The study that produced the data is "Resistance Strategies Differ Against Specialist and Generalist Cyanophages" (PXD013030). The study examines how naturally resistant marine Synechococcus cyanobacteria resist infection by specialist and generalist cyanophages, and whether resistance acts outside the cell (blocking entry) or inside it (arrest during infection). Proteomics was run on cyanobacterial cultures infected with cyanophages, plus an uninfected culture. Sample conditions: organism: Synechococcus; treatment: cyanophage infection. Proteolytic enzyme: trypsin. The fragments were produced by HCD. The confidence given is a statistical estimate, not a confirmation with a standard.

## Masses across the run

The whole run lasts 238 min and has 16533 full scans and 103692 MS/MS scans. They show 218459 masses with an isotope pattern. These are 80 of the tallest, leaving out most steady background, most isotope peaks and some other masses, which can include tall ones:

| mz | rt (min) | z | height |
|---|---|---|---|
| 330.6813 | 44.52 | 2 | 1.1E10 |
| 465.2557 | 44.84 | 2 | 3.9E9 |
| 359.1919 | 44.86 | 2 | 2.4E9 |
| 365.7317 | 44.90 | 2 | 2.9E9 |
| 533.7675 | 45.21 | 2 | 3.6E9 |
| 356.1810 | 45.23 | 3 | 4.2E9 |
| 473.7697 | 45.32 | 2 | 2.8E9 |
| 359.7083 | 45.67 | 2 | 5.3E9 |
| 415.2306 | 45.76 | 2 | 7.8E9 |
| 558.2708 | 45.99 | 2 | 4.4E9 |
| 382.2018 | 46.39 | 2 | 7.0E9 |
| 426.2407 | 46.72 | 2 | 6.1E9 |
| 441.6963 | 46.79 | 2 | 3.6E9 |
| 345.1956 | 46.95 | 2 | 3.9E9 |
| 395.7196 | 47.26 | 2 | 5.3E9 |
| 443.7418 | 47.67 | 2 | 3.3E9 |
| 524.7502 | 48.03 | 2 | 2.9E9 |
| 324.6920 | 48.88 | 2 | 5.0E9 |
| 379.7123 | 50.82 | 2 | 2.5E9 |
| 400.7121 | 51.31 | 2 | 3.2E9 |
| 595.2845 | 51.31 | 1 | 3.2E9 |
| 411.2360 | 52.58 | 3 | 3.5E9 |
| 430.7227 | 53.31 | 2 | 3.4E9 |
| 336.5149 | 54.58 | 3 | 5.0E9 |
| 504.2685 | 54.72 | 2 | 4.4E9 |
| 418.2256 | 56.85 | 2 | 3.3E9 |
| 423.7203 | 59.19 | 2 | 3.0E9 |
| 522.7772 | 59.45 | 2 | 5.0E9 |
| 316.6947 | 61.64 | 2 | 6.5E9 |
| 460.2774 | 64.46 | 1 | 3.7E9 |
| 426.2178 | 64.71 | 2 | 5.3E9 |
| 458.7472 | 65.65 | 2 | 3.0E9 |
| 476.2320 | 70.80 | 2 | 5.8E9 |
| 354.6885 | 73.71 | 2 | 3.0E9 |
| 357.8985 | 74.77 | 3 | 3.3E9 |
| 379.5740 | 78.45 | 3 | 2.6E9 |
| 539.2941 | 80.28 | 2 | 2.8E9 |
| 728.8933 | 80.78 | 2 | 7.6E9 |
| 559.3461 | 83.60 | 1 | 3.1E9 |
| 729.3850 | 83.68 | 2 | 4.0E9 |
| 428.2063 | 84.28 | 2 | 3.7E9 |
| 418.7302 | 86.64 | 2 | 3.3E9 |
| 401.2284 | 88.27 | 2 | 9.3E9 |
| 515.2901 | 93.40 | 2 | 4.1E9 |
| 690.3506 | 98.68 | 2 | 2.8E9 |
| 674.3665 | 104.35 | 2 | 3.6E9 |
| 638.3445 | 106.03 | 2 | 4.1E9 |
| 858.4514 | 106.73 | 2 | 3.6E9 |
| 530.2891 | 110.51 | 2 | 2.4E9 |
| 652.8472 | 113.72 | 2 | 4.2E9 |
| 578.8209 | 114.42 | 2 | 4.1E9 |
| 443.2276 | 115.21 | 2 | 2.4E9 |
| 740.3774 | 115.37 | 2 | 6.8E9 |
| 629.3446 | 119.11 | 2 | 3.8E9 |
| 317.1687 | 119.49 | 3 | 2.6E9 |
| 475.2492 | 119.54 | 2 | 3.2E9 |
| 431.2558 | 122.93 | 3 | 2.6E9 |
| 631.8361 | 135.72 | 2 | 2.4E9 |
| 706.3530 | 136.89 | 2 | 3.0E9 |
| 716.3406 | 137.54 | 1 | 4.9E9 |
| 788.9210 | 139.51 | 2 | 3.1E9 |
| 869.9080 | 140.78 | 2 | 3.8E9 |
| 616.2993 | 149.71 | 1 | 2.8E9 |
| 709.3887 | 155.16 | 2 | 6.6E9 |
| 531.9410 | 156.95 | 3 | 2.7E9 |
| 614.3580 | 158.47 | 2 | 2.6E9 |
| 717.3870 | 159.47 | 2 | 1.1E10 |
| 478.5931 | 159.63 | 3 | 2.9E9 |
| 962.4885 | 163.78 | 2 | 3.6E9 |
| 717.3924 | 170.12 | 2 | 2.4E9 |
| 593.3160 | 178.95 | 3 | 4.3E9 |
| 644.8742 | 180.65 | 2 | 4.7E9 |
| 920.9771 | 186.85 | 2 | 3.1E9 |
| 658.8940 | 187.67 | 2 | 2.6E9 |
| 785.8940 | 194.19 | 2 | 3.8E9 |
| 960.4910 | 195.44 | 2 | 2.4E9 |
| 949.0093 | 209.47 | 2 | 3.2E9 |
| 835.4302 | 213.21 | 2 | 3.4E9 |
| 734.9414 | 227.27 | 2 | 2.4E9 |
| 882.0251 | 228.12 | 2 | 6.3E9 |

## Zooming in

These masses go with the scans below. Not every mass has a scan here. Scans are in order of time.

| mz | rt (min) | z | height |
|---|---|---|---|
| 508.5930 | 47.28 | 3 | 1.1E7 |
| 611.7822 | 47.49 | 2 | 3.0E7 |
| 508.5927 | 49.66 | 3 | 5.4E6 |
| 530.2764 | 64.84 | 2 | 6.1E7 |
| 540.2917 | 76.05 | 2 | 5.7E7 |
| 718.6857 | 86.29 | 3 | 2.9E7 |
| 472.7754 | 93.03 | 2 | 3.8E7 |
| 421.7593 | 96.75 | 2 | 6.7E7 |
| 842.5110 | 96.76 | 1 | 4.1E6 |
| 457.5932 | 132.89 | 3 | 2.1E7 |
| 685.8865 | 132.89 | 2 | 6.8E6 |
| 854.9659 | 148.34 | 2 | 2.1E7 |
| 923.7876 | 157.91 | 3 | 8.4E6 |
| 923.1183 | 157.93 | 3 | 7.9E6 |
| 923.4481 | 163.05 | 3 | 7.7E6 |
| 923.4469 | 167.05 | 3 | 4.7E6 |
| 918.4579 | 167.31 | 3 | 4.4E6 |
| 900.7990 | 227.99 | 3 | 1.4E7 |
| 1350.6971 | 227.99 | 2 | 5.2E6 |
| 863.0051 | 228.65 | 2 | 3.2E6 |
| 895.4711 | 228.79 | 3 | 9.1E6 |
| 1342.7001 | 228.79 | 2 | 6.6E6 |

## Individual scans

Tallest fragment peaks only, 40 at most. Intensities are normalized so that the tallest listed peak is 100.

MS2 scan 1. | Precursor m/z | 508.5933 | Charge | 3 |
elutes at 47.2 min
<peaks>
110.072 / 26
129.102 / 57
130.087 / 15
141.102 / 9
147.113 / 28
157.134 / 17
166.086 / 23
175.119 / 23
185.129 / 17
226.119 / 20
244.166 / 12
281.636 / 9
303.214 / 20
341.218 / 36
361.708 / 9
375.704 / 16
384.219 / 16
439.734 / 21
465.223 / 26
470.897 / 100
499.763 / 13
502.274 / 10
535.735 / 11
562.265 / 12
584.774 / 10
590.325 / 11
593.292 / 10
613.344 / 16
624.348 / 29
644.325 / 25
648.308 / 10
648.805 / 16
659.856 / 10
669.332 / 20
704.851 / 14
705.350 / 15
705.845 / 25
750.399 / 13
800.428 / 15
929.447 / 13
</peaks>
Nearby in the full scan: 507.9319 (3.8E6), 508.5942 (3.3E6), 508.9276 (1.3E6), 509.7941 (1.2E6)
Fragment ions: none made
Peptide: no confident match

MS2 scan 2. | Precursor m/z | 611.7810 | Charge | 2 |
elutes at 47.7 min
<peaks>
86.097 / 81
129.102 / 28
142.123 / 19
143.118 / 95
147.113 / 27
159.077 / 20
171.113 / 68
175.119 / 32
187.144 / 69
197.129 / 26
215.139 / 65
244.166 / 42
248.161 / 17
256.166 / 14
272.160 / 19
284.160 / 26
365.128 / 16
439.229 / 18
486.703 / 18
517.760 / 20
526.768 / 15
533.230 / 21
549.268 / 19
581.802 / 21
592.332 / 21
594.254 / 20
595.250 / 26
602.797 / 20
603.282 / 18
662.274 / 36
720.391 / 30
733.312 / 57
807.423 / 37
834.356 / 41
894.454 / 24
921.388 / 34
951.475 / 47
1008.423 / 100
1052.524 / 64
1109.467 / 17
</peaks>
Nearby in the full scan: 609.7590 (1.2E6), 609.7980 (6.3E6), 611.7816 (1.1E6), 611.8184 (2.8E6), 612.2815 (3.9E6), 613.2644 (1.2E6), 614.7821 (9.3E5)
Fragment ions: y1 = 175.119; y4 = 533.230; y5 = 662.274; y6 = 733.312; y7 = 834.356; y8 = 921.388; y9 = 1008.423; y10 = 1109.467; b2 = 215.139; b2-H2O = 197.129; b3-H2O = 284.160; a2 = 187.144; imm. L/I = 86.097
Peptide: LTSSTAEDENR
Match confidence: very strong

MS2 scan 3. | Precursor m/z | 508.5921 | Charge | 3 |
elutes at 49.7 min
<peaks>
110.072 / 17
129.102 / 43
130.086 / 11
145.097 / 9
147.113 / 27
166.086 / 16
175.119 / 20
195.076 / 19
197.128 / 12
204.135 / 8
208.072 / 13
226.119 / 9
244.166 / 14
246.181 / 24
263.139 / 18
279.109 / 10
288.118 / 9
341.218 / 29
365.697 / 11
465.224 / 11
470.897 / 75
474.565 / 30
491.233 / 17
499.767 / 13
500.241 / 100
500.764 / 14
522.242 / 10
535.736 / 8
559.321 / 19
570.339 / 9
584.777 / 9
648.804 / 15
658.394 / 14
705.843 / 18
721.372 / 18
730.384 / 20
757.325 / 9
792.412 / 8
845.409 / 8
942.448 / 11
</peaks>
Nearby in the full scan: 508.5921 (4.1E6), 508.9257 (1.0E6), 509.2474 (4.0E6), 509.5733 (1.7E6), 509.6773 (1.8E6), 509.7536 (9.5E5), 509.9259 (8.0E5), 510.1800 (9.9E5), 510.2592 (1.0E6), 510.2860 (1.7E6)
Fragment ions: y1 = 147.113; y2 = 244.166; y3 = 341.218; y8++ = 465.224; y12++ = 705.843; y12+++ = 470.897; b7 = 845.409; y1-H2O = 129.102; y1-NH3 = 130.086; y10-NH3++ = 584.777; y11-NH3++ = 648.804; imm. H = 110.072
Peptide: LPQQQYSGH[Oxidation]QPPK
Match confidence: moderate

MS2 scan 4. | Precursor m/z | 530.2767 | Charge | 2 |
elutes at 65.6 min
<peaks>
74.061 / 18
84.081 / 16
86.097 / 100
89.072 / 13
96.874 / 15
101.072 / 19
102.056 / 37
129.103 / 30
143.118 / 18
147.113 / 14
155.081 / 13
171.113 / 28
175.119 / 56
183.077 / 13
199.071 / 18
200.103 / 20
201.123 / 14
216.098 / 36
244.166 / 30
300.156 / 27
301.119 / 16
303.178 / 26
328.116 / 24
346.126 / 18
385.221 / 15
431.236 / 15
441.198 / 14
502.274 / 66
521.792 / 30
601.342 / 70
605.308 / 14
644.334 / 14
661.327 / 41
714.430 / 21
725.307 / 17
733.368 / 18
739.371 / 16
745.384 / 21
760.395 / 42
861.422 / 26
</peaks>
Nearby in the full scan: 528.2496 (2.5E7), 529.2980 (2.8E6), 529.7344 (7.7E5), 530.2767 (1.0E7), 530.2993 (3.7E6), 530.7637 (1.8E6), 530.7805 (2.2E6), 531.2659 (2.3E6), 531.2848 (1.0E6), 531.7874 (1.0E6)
Fragment ions: y1 = 175.119; y3 = 303.178; y4 = 431.236; y5 = 502.274; y6 = 601.342; y7 = 714.430; b3 = 346.126; b2-H2O = 199.071; b3-H2O = 328.116; b4-H2O = 441.198; b7-H2O = 739.371; a1 = 102.056; internal VA-CO = 143.118; internal VA = 171.113; internal AQ = 200.103; imm. L/I = 86.097; imm. Q = 101.072
Peptide: ESEIVAQAGR
Match confidence: very strong

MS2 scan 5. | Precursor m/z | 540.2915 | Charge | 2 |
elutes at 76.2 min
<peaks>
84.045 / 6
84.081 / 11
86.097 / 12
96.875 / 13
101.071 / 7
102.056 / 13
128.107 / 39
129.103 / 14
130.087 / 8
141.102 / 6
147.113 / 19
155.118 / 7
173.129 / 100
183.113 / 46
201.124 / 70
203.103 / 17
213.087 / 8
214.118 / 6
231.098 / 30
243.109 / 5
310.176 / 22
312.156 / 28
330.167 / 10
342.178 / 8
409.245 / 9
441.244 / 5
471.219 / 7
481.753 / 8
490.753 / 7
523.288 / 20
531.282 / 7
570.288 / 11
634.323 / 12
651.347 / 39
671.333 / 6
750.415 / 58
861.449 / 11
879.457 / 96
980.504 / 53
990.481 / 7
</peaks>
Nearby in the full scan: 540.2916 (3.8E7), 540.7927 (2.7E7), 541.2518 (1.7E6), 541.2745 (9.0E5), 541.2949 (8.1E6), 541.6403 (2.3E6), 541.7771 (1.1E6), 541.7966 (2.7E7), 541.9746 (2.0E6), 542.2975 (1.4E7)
Fragment ions: y1 = 147.113; y2 = 310.176; y3 = 409.245; y4 = 523.288; y5 = 651.347; y6 = 750.415; y7 = 879.457; y8 = 980.504; y8++ = 490.753; b2 = 201.124; b3 = 330.167; b6 = 671.333; y1-H2O = 129.103; y1-NH3 = 130.087; y5-NH3 = 634.323; y7-H2O = 861.449; y8-H2O++ = 481.753; b2-H2O = 183.113; b3-H2O = 312.156; a2 = 173.129; p-H2O++ = 531.282; internal TE-CO = 203.103; internal TE-H2O = 213.087; internal NV = 214.118; internal TE = 231.098; internal QN = 243.109; internal VQN = 342.178; internal VQNV = 441.244; internal EVQN = 471.219; imm. E-H2O = 84.045; imm. K-NH3 = 84.081; imm. Q = 101.071; imm. E = 102.056
Peptide: VTEVQNVYK
Match confidence: very strong

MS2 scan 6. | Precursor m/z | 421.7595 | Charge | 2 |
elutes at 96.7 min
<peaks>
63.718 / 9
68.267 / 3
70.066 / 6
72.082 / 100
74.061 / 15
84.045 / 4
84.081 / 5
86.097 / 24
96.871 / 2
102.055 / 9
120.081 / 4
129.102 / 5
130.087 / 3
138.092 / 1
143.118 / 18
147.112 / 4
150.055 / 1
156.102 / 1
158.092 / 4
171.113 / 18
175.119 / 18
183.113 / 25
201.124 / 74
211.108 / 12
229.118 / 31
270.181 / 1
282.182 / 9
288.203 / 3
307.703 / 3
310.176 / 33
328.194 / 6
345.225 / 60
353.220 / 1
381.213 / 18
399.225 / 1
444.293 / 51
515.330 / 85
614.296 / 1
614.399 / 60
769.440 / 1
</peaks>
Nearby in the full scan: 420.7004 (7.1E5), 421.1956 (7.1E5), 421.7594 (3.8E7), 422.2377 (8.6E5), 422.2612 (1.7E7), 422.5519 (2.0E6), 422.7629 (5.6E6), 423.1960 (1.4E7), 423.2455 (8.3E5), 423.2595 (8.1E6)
Fragment ions: y1 = 175.119; y2 = 288.203; y3 = 345.225; y4 = 444.293; y5 = 515.330; y6 = 614.399; y6++ = 307.703; b2 = 229.118; b4 = 399.225; y1-NH3 = 158.092; y3-NH3 = 328.194; b2-H2O = 211.108; b3-H2O = 310.176; b4-H2O = 381.213; a1 = 102.055; a2 = 201.124; internal VA-CO = 143.118; internal VA = 171.113; internal VVA = 270.181; imm. V = 72.082; imm. E-H2O = 84.045; imm. L/I = 86.097
Peptide: EVVAVGLR
Match confidence: very strong

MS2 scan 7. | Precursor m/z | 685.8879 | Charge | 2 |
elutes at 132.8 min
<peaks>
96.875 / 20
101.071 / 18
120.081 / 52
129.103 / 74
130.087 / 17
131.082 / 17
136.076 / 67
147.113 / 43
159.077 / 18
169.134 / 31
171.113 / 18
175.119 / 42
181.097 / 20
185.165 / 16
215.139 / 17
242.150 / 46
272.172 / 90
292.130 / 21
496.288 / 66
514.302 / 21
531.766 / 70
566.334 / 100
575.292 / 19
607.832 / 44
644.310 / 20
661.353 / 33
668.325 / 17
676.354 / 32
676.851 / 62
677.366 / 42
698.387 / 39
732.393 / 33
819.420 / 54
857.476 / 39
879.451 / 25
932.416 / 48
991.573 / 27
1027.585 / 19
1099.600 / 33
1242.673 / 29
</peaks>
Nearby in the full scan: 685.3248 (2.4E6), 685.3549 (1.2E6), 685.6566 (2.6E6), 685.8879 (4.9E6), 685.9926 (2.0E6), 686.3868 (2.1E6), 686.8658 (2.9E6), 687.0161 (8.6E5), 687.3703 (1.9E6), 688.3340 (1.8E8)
Fragment ions: y1 = 175.119; y2 = 272.172; y9 = 1027.585; y12 = 1242.673; b6 = 514.302; b9 = 857.476; b11 = 1099.600; b6-H2O = 496.288; p-NH3++ = 677.366; internal AGI = 242.150
Peptide: KGSAGITELLEPR
Match confidence: very strong

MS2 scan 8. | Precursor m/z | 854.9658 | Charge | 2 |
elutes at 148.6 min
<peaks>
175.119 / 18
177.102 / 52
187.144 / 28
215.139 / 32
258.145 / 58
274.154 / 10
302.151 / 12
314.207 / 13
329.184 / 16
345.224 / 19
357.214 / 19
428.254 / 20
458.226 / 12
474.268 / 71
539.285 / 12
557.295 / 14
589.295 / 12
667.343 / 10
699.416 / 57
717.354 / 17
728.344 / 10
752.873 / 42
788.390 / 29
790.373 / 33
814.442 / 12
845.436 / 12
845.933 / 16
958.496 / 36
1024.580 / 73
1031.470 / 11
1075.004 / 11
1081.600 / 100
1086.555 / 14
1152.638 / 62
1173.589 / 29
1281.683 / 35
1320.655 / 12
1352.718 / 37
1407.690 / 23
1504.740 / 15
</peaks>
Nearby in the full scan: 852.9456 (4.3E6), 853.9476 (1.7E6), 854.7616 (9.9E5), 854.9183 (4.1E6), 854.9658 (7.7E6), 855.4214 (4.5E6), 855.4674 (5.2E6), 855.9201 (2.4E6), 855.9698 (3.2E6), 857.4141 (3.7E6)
Fragment ions: y1 = 175.119; y3 = 345.224; y7 = 699.416; y8 = 814.442; y10 = 1024.580; y11 = 1081.600; y12 = 1152.638; y13 = 1281.683; y14 = 1352.718; b3 = 258.145; b4 = 357.214; b5 = 428.254; b6 = 557.295; b6-H2O = 539.285; b8-H2O = 667.343
Peptide: TGVVAEAGPLDGPTVGLR
Match confidence: very strong

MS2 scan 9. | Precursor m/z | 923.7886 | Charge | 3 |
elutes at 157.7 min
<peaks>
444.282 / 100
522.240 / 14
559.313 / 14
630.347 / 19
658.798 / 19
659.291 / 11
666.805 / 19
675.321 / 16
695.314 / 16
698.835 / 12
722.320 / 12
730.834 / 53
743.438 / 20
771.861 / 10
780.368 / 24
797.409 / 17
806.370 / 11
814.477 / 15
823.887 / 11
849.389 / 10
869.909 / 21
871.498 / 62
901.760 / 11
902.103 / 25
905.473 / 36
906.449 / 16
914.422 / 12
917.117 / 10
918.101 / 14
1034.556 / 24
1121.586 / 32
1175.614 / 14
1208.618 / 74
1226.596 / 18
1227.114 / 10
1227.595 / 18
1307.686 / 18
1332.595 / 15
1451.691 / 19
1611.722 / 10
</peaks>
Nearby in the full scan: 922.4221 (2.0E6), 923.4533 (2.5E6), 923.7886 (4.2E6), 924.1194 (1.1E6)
Fragment ions: y4 = 444.282; y5 = 559.313; y6 = 630.347; y7 = 743.438; y8 = 814.477; y9 = 871.498; y10 = 1034.556; y11 = 1121.586; y12 = 1208.618; y13 = 1307.686; b12 = 1332.595; b12++ = 666.805; b13++ = 730.834; b14++ = 780.368; b15++ = 823.887; b13-NH3++ = 722.320; b14-NH3++ = 771.861; p-H2O+++ = 917.117
Peptide: APM[Oxidation]FNADRVNAEQVSSYGALADPSLK isolated at M+2
Match confidence: strong

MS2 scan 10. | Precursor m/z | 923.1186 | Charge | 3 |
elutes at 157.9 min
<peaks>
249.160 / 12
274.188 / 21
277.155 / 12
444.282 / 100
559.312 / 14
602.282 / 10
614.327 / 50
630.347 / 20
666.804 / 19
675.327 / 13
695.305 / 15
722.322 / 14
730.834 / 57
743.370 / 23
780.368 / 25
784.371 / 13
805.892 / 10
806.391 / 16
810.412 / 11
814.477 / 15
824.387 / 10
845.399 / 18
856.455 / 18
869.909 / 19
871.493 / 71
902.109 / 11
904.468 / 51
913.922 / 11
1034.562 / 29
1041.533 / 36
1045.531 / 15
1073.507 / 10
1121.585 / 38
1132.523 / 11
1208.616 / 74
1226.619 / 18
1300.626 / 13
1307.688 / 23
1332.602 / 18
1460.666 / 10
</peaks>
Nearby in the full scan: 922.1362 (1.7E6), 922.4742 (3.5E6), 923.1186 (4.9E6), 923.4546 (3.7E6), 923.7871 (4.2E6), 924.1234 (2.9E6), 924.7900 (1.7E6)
Fragment ions: y4 = 444.282; y5 = 559.312; y6 = 630.347; y8 = 814.477; y9 = 871.493; y10 = 1034.562; y11 = 1121.585; y12 = 1208.616; y13 = 1307.688; y23++ = 1226.619; b10 = 1132.523; b11++ = 602.282; b12 = 1332.602; b12++ = 666.804; b13 = 1460.666; b13++ = 730.834; b14++ = 780.368; b13-NH3++ = 722.322
Peptide: APM[Oxidation]FNADRVNAEQVSSYGALADPSLK
Match confidence: very strong

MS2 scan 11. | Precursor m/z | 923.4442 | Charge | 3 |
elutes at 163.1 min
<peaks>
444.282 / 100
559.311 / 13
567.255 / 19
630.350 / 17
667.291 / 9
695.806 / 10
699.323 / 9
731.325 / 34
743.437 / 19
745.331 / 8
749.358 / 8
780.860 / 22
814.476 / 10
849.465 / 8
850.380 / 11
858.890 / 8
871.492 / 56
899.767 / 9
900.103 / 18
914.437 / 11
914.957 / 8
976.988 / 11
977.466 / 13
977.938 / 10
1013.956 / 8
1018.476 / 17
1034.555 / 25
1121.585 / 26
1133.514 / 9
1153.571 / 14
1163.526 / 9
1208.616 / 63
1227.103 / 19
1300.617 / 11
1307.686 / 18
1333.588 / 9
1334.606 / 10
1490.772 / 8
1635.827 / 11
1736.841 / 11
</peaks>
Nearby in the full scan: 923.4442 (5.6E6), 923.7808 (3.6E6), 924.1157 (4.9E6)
Compared with scan 10, the neutral mass is about 0.98 Da heavier. Shared peaks include scan 10's y5, y6, y8, y9, y10, y11, y12 and y13. Moved by the same mass, divided by the ion's charge: that scan's b10 to 1133.514, b12 to 1333.588, b12++ to 667.291, b13++ to 731.325, b14++ to 780.860.
Fragment ions: y4 = 444.282; y5 = 559.311; y6 = 630.350; y7 = 743.437; y8 = 814.476; y9 = 871.492; y10 = 1034.555; y11 = 1121.585; y12 = 1208.616; y13 = 1307.686; y16 = 1635.827; y22++ = 1153.571; y23++ = 1227.103; y24++ = 1300.617; y25+++ = 899.767; b9 = 1018.476; b10 = 1133.514; b10++ = 567.255; b12 = 1333.588; b12++ = 667.291; b13++ = 731.325; b14++ = 780.860; b18++ = 977.938; b16-H2O++ = 858.890; y25+++ 13C = 900.103
Peptide: APM[Oxidation]FNADRVN[Deamidated]AEQVSSYGALADPSLK
Match confidence: strong
Runners-up: APM[Oxidation]FN[Deamidated]ADRVNAEQVSSYGALADPSLK (very weak)
Too few site-determining ions to place the modification firmly.

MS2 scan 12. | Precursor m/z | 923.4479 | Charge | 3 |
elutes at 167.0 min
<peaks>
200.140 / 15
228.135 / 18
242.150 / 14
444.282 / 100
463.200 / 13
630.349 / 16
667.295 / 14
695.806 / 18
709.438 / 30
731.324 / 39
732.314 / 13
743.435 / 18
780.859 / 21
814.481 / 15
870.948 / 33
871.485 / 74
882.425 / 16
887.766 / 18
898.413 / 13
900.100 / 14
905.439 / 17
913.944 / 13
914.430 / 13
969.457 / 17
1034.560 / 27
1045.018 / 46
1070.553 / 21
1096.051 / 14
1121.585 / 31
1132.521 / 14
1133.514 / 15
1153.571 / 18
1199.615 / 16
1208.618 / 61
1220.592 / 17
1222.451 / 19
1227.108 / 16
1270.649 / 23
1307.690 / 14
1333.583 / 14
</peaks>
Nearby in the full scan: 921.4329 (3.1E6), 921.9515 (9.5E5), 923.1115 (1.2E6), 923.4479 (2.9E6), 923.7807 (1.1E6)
The same precursor as scan 11, but 4 min later. A modification may sit on another residue here, which would move the fragments between the two sites. The peaks in common include scan 11's y8, y9, y10, y11, y12, y13, y22++ and y23++.
Fragment ions: y4 = 444.282; y6 = 630.349; y7 = 743.435; y8 = 814.481; y9 = 871.485; y10 = 1034.560; y11 = 1121.585; y12 = 1208.618; y13 = 1307.690; y21++ = 1096.051; y22++ = 1153.571; y23++ = 1227.108; b4 = 463.200; b10 = 1133.514; b12 = 1333.583; b12++ = 667.295; b13++ = 731.324; b14++ = 780.859; internal QV-CO = 200.140; internal QV = 228.135; internal GAL = 242.150
Peptide: APM[Oxidation]FN[Deamidated]ADRVNAEQVSSYGALADPSLK
Match confidence: moderate
Runners-up: APM[Oxidation]FNADRVN[Deamidated]AEQVSSYGALADPSLK (very weak)
Too few site-determining ions to place the modification firmly.

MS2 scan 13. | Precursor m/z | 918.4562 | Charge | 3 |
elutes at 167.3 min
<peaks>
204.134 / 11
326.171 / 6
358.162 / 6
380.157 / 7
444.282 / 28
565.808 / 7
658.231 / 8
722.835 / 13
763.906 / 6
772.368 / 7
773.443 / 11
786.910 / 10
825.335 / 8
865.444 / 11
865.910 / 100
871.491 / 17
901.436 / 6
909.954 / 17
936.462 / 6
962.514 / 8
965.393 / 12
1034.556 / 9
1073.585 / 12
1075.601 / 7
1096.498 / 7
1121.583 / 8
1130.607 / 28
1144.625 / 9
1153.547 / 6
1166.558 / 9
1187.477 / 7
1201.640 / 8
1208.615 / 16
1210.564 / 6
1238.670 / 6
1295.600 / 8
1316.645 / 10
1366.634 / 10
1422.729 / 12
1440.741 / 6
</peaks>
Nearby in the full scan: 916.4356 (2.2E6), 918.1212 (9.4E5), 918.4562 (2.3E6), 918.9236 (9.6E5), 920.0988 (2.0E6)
Fragment ions: y4 = 444.282; y9 = 871.491; y10 = 1034.556; y11 = 1121.583; y12 = 1208.615; b13++ = 722.835; b14++ = 772.368
Peptide: APMFNADRVNAEQVSSYGALADPSLK isolated at M+2
Match confidence: weak

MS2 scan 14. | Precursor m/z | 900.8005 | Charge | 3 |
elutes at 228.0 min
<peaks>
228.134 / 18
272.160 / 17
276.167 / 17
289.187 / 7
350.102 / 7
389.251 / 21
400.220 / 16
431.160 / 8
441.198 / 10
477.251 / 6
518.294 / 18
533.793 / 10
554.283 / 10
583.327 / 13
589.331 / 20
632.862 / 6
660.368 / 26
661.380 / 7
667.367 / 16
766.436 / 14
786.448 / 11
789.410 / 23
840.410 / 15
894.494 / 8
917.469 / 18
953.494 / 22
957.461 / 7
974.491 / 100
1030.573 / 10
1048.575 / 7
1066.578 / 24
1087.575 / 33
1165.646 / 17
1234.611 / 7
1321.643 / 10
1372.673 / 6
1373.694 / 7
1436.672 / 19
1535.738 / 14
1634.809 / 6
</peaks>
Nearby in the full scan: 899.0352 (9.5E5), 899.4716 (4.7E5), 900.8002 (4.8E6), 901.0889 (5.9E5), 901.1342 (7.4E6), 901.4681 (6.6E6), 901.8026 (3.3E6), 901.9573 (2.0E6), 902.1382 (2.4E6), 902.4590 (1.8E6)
Fragment ions: y2 = 276.167; y3 = 389.251; y4 = 518.294; y5 = 589.331; y6 = 660.368; y7 = 789.410; y8 = 917.469; y9 = 974.491; y10 = 1087.575; y11 = 1234.611; y12 = 1321.643; y13 = 1436.672; y14 = 1535.738; y15 = 1634.809; b3 = 272.160; b4 = 400.220; b8 = 840.410; b9 = 953.494; b10 = 1066.578; b11 = 1165.646; y9-NH3 = 957.461; y13-CH4SO = 1372.673; b10-H2O = 1048.575; internal VQ = 228.134; internal DSM[Oxidation] = 350.102; internal PDEV = 441.198; internal PDEVL = 554.283; internal PDEVLL = 667.367
Peptide: TAVQPDEVLLVVDSM[Oxidation]IGQEAAELTR
Match confidence: very strong

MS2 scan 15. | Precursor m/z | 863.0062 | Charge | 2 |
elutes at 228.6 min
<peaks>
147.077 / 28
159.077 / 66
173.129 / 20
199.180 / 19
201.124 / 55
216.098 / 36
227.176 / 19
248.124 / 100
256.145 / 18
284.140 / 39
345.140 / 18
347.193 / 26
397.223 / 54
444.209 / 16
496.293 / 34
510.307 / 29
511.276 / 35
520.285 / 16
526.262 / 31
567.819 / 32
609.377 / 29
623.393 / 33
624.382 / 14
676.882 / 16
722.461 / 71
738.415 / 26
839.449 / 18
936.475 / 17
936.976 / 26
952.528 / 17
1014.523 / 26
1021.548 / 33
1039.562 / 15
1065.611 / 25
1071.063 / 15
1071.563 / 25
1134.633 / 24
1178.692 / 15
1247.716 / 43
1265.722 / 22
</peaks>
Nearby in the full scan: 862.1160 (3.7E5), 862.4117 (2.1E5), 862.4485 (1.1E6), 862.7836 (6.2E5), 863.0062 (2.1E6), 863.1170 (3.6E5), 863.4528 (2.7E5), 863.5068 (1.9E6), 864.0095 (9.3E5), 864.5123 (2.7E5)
Fragment ions: y2 = 147.077; y3 = 248.124; y4 = 347.193; b2 = 227.176; b4 = 510.307; b5 = 623.393; b6 = 722.461; b11 = 1065.611; b12 = 1178.692; b13 = 1265.722; b13-H2O = 1247.716; a2 = 199.180; internal GGT = 216.098; internal LPW = 397.223; internal PWLV = 496.293
Peptide: LLPWLVGGTGALSIVTGA
Match confidence: very strong

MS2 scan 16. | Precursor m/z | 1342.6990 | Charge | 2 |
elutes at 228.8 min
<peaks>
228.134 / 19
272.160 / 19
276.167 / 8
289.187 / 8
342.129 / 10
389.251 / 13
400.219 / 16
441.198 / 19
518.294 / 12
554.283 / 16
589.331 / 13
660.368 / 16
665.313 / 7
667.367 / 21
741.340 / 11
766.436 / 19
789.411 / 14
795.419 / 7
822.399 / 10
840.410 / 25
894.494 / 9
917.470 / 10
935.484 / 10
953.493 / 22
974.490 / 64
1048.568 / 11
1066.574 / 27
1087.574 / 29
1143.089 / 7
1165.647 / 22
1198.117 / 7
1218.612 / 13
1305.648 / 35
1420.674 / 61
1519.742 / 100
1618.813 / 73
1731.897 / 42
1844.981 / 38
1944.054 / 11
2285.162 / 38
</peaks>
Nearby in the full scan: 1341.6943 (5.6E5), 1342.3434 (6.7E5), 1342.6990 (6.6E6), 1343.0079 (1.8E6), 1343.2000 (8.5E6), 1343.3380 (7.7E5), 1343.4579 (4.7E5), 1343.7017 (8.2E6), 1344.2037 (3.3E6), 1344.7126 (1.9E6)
Relative to scan 14, the neutral mass is about 16.00 Da lighter. The peaks in common include scan 14's y3, y4, y5, y6, y7, y8, y9 and y10. Shifted by that mass: scan 14's y11 to 1218.612, y12 to 1305.648, y13 to 1420.674, y14 to 1519.742, y15 to 1618.813.
Fragment ions: y2 = 276.167; y3 = 389.251; y4 = 518.294; y5 = 589.331; y6 = 660.368; y7 = 789.411; y8 = 917.470; y9 = 974.490; y10 = 1087.574; y11 = 1218.612; y12 = 1305.648; y13 = 1420.674; y14 = 1519.742; y15 = 1618.813; y16 = 1731.897; y17 = 1844.981; y18 = 1944.054; y21 = 2285.162; y21++ = 1143.089; b3 = 272.160; b4 = 400.219; b7 = 741.340; b8 = 840.410; b9 = 953.493; b10 = 1066.574; b11 = 1165.647; y22-H2O++ = 1198.117; b8-H2O = 822.399; b9-H2O = 935.484; b10-H2O = 1048.568; internal VQ = 228.134; internal PDE = 342.129; internal PDEV = 441.198; internal PDEVL = 554.283; internal PDEVLL = 667.367
Peptide: TAVQPDEVLLVVDSMIGQEAAELTR
Match confidence: very strong

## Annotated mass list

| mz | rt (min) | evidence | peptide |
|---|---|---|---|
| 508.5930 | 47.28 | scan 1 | unassigned |
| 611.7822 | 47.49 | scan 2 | LTSSTAEDENR |
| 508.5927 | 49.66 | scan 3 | LPQQQYSGH[Oxidation]QPPK (uncertain) |
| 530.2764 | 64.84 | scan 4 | ESEIVAQAGR |
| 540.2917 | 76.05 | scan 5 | VTEVQNVYK |
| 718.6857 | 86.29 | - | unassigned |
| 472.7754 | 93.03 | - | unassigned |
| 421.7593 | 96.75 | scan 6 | EVVAVGLR |
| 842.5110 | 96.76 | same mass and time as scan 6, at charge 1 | EVVAVGLR |
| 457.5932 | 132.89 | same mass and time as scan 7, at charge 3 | KGSAGITELLEPR |
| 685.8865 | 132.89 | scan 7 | KGSAGITELLEPR |
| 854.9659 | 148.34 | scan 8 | TGVVAEAGPLDGPTVGLR |
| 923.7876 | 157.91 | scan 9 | APM[Oxidation]FNADRVNAEQVSSYGALADPSLK isolated at M+2 |
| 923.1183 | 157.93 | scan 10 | APM[Oxidation]FNADRVNAEQVSSYGALADPSLK |
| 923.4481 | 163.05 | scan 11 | APM[Oxidation]FNADRVN[Deamidated]AEQVSSYGALADPSLK (site uncertain) |
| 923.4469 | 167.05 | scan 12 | APM[Oxidation]FN[Deamidated]ADRVNAEQVSSYGALADPSLK (site uncertain) |
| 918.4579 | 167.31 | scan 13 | APMFNADRVNAEQVSSYGALADPSLK isolated at M+2 (uncertain) |
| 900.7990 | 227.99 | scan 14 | TAVQPDEVLLVVDSM[Oxidation]IGQEAAELTR |
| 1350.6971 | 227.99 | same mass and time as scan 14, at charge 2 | TAVQPDEVLLVVDSM[Oxidation]IGQEAAELTR |
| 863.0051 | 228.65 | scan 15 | LLPWLVGGTGALSIVTGA |
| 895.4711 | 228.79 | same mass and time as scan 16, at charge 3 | TAVQPDEVLLVVDSMIGQEAAELTR |
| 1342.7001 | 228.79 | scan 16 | TAVQPDEVLLVVDSMIGQEAAELTR |